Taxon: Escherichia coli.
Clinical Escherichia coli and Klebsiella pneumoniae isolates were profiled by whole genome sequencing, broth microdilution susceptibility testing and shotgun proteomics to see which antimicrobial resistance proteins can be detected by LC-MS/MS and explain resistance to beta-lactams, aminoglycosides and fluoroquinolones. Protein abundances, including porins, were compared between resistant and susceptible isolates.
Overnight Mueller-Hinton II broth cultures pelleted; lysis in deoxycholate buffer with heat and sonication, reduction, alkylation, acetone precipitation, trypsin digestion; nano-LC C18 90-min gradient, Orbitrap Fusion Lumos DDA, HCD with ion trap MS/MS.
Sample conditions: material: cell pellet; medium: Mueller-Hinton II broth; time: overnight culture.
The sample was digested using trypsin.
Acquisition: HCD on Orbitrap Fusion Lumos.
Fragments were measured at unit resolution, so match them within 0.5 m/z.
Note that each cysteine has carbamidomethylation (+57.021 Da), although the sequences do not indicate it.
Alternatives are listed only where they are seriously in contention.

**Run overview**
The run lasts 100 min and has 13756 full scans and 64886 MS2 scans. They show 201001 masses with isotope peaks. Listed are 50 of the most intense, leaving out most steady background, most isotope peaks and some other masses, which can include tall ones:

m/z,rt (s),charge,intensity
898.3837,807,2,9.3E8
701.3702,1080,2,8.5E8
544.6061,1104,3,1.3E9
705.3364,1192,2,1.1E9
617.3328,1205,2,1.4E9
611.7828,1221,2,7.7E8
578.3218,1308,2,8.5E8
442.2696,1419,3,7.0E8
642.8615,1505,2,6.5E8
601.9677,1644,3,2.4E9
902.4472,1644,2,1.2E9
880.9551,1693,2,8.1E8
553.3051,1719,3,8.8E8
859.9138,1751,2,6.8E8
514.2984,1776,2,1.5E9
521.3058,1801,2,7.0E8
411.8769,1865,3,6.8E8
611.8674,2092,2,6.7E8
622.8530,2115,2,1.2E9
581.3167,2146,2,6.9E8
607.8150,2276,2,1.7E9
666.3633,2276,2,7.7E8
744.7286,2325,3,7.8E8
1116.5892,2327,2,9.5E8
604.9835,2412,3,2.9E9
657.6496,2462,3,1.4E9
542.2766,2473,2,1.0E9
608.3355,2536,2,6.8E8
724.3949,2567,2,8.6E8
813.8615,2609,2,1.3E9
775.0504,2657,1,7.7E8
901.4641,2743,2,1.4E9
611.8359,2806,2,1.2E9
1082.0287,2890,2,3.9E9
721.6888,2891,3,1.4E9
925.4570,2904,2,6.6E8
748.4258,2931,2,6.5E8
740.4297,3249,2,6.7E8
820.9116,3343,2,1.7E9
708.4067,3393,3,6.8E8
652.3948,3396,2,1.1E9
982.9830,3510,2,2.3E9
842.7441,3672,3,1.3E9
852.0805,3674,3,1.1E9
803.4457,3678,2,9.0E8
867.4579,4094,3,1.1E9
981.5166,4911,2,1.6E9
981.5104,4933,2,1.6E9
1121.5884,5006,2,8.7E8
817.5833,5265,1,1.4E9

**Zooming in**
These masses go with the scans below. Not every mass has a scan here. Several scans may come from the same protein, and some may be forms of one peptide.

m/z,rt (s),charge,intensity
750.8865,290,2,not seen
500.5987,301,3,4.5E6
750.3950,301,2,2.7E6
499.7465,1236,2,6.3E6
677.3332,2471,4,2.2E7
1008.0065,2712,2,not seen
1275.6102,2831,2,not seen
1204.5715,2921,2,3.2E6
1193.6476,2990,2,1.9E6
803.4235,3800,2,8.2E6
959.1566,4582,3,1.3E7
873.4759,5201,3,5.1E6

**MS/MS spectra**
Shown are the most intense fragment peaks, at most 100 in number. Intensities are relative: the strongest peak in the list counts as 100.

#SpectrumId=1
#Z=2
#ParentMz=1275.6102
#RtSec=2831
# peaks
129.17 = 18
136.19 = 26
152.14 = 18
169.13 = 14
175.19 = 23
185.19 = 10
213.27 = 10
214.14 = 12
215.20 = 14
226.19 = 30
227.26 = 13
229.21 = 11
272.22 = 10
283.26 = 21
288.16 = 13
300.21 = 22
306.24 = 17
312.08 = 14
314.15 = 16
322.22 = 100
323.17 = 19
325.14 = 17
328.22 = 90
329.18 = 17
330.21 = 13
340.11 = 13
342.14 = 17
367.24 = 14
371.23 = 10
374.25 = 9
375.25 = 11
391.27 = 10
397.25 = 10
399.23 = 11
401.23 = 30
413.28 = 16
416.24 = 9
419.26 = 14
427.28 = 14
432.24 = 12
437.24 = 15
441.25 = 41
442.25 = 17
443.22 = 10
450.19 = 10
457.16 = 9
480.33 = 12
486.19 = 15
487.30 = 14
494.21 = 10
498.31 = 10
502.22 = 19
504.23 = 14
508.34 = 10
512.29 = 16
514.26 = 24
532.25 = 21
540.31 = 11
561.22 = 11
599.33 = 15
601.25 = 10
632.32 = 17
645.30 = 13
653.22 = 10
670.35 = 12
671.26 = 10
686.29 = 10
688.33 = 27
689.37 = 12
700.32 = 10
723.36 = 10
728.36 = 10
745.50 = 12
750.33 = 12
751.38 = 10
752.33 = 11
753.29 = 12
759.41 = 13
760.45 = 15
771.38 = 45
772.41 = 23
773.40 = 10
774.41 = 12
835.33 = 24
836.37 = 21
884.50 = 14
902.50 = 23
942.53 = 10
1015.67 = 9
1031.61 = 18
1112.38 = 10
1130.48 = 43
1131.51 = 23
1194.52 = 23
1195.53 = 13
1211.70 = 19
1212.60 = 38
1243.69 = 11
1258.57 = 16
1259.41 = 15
Candidate sequences: {"VDILVNNAGGGGPKPFDM[Oxidation]PM[Oxidation]ADFR": "90%"}
Protein: 7alpha-hydroxysteroid dehydrogenase (hdhA, P0AET9)
Annotation: 322.22 [y2]; 328.22 [b3]; 441.25 [b4]; 175.19 [y1]; 300.21 [a3]; 442.25 [b4 isotope]; 512.29 [a5]; 413.28 [a4]; 1258.57 [y10]; 1259.41 [y10 isotope]; 437.24 [y3]; 419.26 [y3-H2O]; 215.20 [b2]; 750.33 [b7-H2O]; 752.33 [y6]; 540.31 [b5]; 508.34 [y4]

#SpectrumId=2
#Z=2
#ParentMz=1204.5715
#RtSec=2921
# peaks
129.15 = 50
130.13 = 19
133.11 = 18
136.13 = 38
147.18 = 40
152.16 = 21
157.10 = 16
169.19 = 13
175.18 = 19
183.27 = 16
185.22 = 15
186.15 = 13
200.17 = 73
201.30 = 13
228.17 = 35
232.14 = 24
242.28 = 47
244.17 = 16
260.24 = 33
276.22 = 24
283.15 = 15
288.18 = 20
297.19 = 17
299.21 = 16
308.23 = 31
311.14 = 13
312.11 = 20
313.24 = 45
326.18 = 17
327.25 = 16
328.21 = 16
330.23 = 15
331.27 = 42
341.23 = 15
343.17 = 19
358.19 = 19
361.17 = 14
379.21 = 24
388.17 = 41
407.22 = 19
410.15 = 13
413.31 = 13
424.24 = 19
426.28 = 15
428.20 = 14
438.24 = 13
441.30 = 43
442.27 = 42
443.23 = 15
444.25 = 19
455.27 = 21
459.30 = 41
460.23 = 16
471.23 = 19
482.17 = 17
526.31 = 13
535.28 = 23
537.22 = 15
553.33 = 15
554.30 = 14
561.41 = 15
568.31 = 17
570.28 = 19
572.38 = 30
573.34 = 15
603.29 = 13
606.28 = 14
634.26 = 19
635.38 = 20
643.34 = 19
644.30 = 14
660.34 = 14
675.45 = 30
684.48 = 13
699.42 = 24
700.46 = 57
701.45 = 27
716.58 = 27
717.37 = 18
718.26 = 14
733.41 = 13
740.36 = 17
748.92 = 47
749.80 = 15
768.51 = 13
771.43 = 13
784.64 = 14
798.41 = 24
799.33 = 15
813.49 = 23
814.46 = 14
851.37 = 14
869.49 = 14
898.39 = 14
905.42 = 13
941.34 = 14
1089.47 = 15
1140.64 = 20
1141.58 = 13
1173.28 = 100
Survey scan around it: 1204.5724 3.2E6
Candidate sequences: {"NICM[Oxidation]VYAHNDDM[Oxidation]VIGAIQAIK": "99%"}
Protein: Galactofuranose-binding protein YtfQ (ytfQ, P39325)
Annotation: 200.17 [a2]; 700.46 [y7]; 129.15 [y1-H2O]; 748.92 [b12^2]; 242.28 [y2-H2O]; 313.24 [y3-H2O]; 441.30 [y4-H2O]; 331.27 [y3]; 459.30 [y4]; 388.17 [b3]; 147.18 [y1]; 136.13 [Imm-Y]; 228.17 [b2]; 260.24 [y2]; 572.38 [y5]; 701.45 [y7 isotope]; 813.49 [y8]; 535.28 [b4]; 643.34 [y6]; 634.26 [b5]; 460.23 [y4 isotope]; 573.34 [y5 isotope]; 851.37 [b7-NH3]; 814.46 [y8 isotope]; 606.28 [a5]

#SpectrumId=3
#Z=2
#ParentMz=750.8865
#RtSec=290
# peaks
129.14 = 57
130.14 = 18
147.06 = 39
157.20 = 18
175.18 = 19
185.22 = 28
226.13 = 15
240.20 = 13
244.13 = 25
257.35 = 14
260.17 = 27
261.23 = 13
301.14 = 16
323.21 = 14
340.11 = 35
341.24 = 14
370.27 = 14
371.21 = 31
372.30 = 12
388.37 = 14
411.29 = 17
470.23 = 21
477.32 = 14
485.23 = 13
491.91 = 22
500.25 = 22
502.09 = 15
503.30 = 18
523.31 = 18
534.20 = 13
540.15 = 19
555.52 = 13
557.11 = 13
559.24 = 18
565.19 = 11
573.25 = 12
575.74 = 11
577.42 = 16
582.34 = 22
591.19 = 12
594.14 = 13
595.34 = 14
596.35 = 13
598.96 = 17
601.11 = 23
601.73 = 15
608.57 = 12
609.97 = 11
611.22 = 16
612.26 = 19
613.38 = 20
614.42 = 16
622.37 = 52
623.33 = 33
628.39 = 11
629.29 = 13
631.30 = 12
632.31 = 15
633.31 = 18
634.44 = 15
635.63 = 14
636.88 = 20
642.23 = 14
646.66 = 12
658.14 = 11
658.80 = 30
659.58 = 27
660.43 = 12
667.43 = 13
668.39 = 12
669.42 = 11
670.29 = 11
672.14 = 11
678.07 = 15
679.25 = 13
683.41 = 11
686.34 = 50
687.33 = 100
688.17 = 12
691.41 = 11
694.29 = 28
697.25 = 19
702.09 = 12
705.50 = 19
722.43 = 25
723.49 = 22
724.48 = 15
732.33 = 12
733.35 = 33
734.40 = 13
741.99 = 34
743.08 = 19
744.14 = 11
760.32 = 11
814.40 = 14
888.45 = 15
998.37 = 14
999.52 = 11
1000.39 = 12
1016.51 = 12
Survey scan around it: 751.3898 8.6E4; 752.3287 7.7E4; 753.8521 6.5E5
Candidate sequences: {"IADGQQKQEN[Deamidated]QIK": "85%", "IADGQQKQ[Deamidated]ENQIK": "5%"}
Protein: Galactofuranose-binding protein YtfQ (ytfQ, P39325)
Annotation, assuming the first: 129.14 [y1-H2O]; 147.06 [y1]; 741.99 [parent-H2O^2]; 371.21 [b7^2 or y3-NH3]; 658.80 [y11^2]; 185.22 [b2]; 260.17 [y2]; 613.38 [b6]; 503.30 [y4]; 157.20 [a2]; 888.45 [y7]; 632.31 [y5]; 388.37 [y3]; 998.37 [b9]; 595.34 [b6-H2O]; 370.27 [y3-H2O]; 485.23 [b5]; 1016.51 [y8]; 760.32 [y6]; 999.52 [b9 isotope]

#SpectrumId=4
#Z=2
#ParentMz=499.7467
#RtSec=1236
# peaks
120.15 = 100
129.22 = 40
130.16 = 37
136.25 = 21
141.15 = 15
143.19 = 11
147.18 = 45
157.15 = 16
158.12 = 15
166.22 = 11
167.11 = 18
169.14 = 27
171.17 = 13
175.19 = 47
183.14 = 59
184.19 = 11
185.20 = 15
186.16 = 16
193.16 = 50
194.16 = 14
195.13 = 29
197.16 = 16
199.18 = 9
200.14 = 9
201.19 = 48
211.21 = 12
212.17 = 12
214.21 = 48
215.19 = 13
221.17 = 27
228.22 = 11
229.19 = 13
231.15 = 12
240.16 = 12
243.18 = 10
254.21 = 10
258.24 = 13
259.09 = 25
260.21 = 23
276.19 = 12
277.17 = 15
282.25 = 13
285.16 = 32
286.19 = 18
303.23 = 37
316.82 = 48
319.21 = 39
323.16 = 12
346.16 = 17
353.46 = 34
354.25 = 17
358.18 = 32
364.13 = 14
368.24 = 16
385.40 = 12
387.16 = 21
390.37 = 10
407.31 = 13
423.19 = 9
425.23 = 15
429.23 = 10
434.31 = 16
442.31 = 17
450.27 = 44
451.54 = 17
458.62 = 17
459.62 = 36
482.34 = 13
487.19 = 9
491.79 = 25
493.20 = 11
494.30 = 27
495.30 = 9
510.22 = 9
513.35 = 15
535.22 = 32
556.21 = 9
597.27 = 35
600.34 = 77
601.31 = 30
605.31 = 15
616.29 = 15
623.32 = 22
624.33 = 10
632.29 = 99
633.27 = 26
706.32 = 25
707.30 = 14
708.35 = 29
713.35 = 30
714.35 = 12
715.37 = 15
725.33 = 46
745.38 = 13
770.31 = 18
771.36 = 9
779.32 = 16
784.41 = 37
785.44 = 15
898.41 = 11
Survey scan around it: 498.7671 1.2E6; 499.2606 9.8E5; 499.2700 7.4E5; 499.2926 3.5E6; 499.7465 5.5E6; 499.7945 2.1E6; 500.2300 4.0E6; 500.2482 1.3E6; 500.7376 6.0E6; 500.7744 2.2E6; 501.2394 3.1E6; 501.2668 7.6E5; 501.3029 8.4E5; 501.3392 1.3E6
Candidate sequences: {"EVM[Oxidation]ESFIK": "99%"}
Protein: Galactofuranose-binding protein YtfQ (ytfQ, P39325)
Annotation: 120.15 [Imm-F]; 201.19 [a2]; 147.18 [y1]; 358.18 [b3-H2O]; 494.30 [y4]; 623.32 [y5]; 770.31 [y6]; 407.31 [y3]; 229.19 [b2]; 624.33 [y5 isotope]; 495.30 [y4 isotope]; 771.36 [y6 isotope]; 487.19 [b4-H2O]

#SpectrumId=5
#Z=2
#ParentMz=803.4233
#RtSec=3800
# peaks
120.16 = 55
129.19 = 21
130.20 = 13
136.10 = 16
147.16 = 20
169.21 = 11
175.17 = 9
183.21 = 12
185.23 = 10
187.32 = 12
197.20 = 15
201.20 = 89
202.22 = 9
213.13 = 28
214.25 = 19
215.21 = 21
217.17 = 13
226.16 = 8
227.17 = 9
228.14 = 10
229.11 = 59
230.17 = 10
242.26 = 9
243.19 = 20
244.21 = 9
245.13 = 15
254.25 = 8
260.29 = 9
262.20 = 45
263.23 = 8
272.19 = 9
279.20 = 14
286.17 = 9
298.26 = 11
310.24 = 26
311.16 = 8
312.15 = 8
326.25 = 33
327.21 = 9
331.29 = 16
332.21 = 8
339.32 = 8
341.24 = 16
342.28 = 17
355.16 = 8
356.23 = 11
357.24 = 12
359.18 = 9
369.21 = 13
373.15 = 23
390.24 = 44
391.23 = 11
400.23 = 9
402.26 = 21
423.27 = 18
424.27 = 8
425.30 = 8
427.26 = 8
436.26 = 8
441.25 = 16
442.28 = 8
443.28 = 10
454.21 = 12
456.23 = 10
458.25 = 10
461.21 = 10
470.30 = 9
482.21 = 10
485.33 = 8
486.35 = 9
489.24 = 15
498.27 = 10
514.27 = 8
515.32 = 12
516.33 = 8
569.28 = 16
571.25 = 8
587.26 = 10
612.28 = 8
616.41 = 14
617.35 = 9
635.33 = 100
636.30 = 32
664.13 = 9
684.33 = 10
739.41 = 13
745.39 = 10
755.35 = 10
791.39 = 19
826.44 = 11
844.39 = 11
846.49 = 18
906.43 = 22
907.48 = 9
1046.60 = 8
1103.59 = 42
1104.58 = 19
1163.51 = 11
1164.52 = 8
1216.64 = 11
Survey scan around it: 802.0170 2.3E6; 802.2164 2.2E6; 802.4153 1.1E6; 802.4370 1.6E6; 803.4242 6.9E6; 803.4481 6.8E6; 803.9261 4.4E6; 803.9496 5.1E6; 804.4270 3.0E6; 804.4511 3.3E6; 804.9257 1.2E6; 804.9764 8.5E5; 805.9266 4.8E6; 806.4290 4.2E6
Candidate sequences: {"DILTGSIDGVPDIYK": "99%"}
Protein: Galactofuranose-binding protein YtfQ (ytfQ, P39325)
Annotation: 635.33 [y5]; 201.20 [a2]; 229.11 [b2]; 636.30 [y5 isotope]; 310.24 [y2]; 906.43 [y8]; 147.16 [y1]; 791.39 [y7]; 423.27 [y3]; 342.28 [b3]; 136.10 [Imm-Y]; 569.28 [b6-H2O]; 1163.51 [y11]; 587.26 [b6]; 443.28 [b4]; 482.21 [b5-H2O]; 907.48 [y8 isotope]; 425.30 [b4-H2O]; 1164.52 [y11 isotope]

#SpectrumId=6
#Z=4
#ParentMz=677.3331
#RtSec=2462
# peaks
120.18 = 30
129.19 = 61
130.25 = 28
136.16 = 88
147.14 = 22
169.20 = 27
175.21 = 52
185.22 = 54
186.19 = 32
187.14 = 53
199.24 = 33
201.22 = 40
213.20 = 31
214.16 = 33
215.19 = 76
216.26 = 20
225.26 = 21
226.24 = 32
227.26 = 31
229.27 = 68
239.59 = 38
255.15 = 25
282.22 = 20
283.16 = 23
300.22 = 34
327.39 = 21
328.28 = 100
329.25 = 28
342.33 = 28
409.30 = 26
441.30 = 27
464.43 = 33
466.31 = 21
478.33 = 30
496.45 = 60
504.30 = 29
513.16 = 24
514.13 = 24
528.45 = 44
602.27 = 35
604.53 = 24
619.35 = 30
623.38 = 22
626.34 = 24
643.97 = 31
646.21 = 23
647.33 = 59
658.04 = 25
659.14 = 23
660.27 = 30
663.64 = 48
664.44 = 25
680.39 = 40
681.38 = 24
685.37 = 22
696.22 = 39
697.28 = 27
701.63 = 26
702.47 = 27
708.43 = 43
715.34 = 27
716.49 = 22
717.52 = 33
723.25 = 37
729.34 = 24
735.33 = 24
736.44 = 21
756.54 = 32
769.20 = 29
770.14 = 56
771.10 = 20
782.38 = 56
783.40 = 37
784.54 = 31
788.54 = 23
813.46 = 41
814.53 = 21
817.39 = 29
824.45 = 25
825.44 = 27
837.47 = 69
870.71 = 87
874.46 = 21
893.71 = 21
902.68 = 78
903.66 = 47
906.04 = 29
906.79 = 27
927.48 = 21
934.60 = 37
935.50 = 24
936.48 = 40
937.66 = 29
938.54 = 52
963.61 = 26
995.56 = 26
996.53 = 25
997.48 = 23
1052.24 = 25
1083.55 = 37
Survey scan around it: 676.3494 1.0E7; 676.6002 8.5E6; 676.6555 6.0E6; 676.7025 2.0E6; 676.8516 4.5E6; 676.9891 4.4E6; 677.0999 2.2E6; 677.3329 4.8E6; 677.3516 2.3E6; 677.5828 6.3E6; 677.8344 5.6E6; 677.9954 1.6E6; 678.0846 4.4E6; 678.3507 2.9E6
Relative to scan 1, this peptide measures about 156.10 Da heavier. Recurring here: scan 1's b2, b3, b4 and y1. Moved by the same mass: that scan's y2 to 478.33 (y3 here).
Candidate sequences: {"VDILVNNAGGGGPKPFDM[Oxidation]PM[Oxidation]ADFRR": "99%"}
Protein: 7alpha-hydroxysteroid dehydrogenase (hdhA, P0AET9)
Annotation: 328.28 [b3]; 215.19 [b2]; 647.33 [y18^3 or b14^2]; 187.14 [a2]; 175.21 [y1]; 723.25 [y20^3]; 934.60 [y17^2]; 300.22 [a3]; 478.33 [y3]; 120.18 [Imm-F]; 906.04 [y16^2]; 769.20 [b16^2]; 441.30 [b4]; 604.53 [y16^3]; 685.37 [y19^3]

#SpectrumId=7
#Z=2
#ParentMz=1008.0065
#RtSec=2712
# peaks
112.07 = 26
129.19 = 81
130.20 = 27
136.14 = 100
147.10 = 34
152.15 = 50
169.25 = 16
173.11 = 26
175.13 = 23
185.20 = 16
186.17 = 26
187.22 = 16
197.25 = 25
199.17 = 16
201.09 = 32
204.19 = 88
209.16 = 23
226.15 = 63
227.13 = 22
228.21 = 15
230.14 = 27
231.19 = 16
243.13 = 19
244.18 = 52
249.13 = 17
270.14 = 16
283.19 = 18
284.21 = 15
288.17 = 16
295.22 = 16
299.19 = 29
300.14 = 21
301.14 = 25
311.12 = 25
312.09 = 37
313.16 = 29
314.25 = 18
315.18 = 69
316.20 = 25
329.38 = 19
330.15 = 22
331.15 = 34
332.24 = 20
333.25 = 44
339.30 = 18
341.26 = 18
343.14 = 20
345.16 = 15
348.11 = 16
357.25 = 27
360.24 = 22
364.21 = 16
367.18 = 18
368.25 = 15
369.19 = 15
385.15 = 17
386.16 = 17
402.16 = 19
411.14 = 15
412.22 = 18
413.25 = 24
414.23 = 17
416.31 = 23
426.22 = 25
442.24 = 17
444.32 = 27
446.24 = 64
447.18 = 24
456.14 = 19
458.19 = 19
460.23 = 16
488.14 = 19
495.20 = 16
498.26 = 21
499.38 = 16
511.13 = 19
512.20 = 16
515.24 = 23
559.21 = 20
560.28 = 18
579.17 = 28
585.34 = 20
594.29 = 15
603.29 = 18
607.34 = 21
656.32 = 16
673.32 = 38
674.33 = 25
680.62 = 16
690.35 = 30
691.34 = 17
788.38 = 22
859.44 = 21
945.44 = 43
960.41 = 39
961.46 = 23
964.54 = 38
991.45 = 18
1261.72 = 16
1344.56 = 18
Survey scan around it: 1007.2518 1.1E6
Candidate sequences: {"DKSLYM[Oxidation]TTVTADNILEGK": "99%"}
Protein: Galactofuranose-binding protein YtfQ (ytfQ, P39325)
Annotation: 136.14 [Imm-Y]; 204.19 [y2]; 129.19 [y1-H2O]; 446.24 [y4]; 226.15 [b2-H2O]; 244.18 [b2]; 333.25 [y3]; 960.41 [y9]; 673.32 [y6]; 331.15 [b3]; 147.10 [y1]; 444.32 [b4]; 186.17 [y2-H2O]; 426.22 [b4-H2O]; 447.18 [y4 isotope]; 416.31 [a4]; 961.46 [y9 isotope]; 788.38 [y7]; 859.44 [y8]; 607.34 [b5]; 559.21 [y5]; 1261.72 [y12]; 656.32 [y6-NH3]

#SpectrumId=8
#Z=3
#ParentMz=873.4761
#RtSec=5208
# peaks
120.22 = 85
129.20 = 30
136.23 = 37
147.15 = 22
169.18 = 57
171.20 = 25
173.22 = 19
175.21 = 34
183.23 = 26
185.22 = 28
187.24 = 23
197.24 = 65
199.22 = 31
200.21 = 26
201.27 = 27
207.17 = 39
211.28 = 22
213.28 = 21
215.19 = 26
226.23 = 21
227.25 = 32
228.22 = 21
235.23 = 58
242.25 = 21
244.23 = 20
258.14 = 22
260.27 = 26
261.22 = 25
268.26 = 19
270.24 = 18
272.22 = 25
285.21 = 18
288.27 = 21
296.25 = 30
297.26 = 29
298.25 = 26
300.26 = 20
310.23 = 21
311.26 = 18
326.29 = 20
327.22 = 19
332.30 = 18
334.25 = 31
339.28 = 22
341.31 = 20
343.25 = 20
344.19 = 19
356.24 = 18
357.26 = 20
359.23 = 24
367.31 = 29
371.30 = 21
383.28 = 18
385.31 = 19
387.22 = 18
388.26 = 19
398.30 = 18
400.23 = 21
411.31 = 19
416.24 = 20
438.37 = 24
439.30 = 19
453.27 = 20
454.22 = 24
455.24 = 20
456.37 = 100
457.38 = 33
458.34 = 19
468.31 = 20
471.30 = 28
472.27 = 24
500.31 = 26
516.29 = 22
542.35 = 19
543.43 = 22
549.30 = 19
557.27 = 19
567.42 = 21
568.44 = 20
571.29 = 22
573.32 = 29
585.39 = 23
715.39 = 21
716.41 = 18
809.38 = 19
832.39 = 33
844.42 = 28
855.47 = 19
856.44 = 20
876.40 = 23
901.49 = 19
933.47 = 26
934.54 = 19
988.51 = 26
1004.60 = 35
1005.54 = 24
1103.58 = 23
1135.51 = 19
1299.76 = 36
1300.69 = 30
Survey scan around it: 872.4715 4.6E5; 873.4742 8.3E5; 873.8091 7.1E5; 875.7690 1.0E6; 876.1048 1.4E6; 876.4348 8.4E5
Candidate sequences: {"SFVAQGVDAIFIAPVVATGW[Trp->Kynurenin]EPVLK": "85%", "anything else": "15%"}
Protein: Galactofuranose-binding protein YtfQ (ytfQ, P39325)
Annotation: 456.37 [y4]; 120.22 [Imm-F]; 235.23 [b2]; 207.17 [a2]; 1299.76 [y12]; 1004.60 [y9]; 832.39 [y7]; 457.38 [y4 isotope]; 334.25 [b3]; 129.20 [y1-H2O]; 1300.69 [y12 isotope]; 573.32 [b6-NH3]; 933.47 [y8]; 988.51 [b10]; 260.27 [y2]; 438.37 [y4-H2O or b9^2]; 1005.54 [y9 isotope]; 359.23 [y3]; 585.39 [y5]; 1103.58 [y10]; 516.29 [b5-NH3]; 147.15 [y1]; 242.25 [y2-H2O]; 567.42 [y5-H2O]; 341.31 [y3-H2O]; 388.26 [y6^2 or b4-NH3]; 934.54 [y8 isotope]; 387.22 [b4-H2O]

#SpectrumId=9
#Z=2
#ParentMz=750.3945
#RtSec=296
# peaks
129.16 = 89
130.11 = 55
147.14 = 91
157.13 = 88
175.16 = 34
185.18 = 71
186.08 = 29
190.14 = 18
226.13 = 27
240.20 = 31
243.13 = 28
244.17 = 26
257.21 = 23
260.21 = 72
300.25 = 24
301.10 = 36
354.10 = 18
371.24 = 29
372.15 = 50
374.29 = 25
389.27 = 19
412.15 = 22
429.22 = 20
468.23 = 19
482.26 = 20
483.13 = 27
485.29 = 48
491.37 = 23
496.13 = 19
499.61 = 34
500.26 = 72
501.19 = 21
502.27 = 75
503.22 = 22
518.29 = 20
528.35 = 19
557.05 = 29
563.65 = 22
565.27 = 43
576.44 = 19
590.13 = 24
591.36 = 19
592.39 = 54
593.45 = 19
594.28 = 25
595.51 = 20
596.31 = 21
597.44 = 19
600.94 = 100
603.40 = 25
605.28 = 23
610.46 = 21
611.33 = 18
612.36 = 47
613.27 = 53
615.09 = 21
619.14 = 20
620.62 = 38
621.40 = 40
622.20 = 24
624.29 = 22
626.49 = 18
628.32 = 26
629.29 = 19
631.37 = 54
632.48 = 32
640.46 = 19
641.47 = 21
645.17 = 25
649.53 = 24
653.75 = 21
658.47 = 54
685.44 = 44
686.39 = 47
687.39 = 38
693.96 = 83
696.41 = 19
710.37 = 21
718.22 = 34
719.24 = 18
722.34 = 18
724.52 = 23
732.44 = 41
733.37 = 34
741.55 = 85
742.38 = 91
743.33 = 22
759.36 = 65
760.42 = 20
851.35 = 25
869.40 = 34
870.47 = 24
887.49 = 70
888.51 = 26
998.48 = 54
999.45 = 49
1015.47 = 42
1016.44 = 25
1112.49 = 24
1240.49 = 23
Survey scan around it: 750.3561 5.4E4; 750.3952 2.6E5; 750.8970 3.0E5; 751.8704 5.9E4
Compared with scan 3, this peptide measures about 0.98 Da lighter. The peaks in common include scan 3's b2, b5, b6, b9, y1, y2 and y11^2.
Candidate sequences: {"IADGQQKQENQIK": "99%"}
Protein: Galactofuranose-binding protein YtfQ (ytfQ, P39325)
Annotation: 600.94 [y10^2]; 147.14 [y1]; 129.16 [y1-H2O]; 157.13 [a2]; 741.55 [parent-H2O^2]; 693.96 [y12^2]; 502.27 [y4]; 260.21 [y2]; 185.18 [b2]; 887.49 [y7]; 759.36 [y6]; 998.48 [b9]; 631.37 [y5]; 658.47 [y11^2]; 613.27 [b6]; 485.29 [b5]; 1015.47 [y8]; 869.40 [b8]; 888.51 [y7 isotope]; 1016.44 [y8 isotope]; 300.25 [b3]; 1112.49 [b10]; 1240.49 [b11]; 503.22 [y4 isotope]; 596.31 [b6-NH3]; 760.42 [y6 isotope]; 468.23 [b5-NH3]

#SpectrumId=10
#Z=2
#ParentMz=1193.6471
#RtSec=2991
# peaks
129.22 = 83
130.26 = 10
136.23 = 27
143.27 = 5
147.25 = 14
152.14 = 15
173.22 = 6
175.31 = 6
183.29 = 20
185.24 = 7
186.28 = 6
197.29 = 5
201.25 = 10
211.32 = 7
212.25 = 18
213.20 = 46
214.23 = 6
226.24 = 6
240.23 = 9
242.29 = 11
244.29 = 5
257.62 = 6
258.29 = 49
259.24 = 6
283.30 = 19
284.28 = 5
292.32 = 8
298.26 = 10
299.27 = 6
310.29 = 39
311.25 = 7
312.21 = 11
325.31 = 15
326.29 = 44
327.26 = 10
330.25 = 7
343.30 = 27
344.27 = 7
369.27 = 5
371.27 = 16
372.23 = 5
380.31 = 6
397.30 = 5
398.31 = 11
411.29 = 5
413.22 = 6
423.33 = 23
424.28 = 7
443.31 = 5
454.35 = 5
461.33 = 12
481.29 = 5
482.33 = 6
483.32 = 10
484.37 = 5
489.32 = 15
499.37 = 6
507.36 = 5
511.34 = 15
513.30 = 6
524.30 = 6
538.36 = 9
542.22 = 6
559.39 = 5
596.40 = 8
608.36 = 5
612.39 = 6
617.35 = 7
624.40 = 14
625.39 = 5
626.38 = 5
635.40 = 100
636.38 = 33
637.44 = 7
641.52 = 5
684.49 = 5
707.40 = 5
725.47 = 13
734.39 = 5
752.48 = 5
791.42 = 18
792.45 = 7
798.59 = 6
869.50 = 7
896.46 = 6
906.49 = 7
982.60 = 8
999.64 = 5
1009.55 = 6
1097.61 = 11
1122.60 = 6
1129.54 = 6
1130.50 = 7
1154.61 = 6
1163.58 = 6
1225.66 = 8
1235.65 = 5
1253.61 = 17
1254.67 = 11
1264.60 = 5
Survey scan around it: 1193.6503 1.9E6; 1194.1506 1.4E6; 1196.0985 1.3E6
Against scan 5, the neutral mass is about 780.45 Da heavier. Recurring here: scan 5's y1, y2, y3, y5, y7, y8 and y11. Shifted by that mass: that scan's b2 to 1009.55 (b10 here).
Candidate sequences: {"EAGLKPGKDILTGSIDGVPDIYK": "99%"}
Protein: Galactofuranose-binding protein YtfQ (ytfQ, P39325)
Annotation: 635.40 [y5]; 129.22 [y1-H2O]; 258.29 [b3]; 310.29 [y2]; 636.38 [y5 isotope]; 343.30 [a4]; 136.23 [Imm-Y]; 423.33 [y3]; 183.29 [b2-H2O]; 791.42 [y7]; 371.27 [b4]; 147.25 [y1]; 201.25 [b2]; 240.23 [b3-H2O]; 538.36 [y4]; 292.32 [y2-H2O]; 596.40 [b6]; 617.35 [y5-H2O]; 424.28 [y3 isotope]; 792.45 [y7 isotope]; 906.49 [y8]; 1163.58 [y11]; 499.37 [b5]; 173.22 [a2]; 896.46 [b9]; 1009.55 [b10]; 482.33 [b5-NH3]; 372.23 [b4 isotope]; 734.39 [y6]; 481.29 [b5-H2O]

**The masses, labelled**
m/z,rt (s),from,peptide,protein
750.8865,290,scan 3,IADGQQKQEN[Deamidated]QIK (site uncertain),ytfQ
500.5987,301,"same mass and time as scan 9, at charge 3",IADGQQKQENQIK,ytfQ
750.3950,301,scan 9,IADGQQKQENQIK,ytfQ
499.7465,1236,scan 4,EVM[Oxidation]ESFIK,ytfQ
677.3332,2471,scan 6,VDILVNNAGGGGPKPFDM[Oxidation]PM[Oxidation]ADFRR,hdhA
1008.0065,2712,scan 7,DKSLYM[Oxidation]TTVTADNILEGK,ytfQ
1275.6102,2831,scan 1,VDILVNNAGGGGPKPFDM[Oxidation]PM[Oxidation]ADFR,hdhA
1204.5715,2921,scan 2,NICM[Oxidation]VYAHNDDM[Oxidation]VIGAIQAIK,ytfQ
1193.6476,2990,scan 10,EAGLKPGKDILTGSIDGVPDIYK,ytfQ
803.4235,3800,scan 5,DILTGSIDGVPDIYK,ytfQ
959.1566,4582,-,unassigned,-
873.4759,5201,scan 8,SFVAQGVDAIFIAPVVATGW[Trp->Kynurenin]EPVLK,ytfQ

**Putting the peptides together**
- Scans 1 and 6: 2 peptides of 7alpha-hydroxysteroid dehydrogenase (hdhA, P0AET9). These scans cover residues 89-113 of its 255 residues.
- Scans 2, 3, 4, 5, 7, 8, 9 and 10: 7 peptides of Galactofuranose-binding protein YtfQ (ytfQ, P39325). These scans cover residues 58-70, 74-98, 118-135, 198-205 and 212-255 of its 318 residues.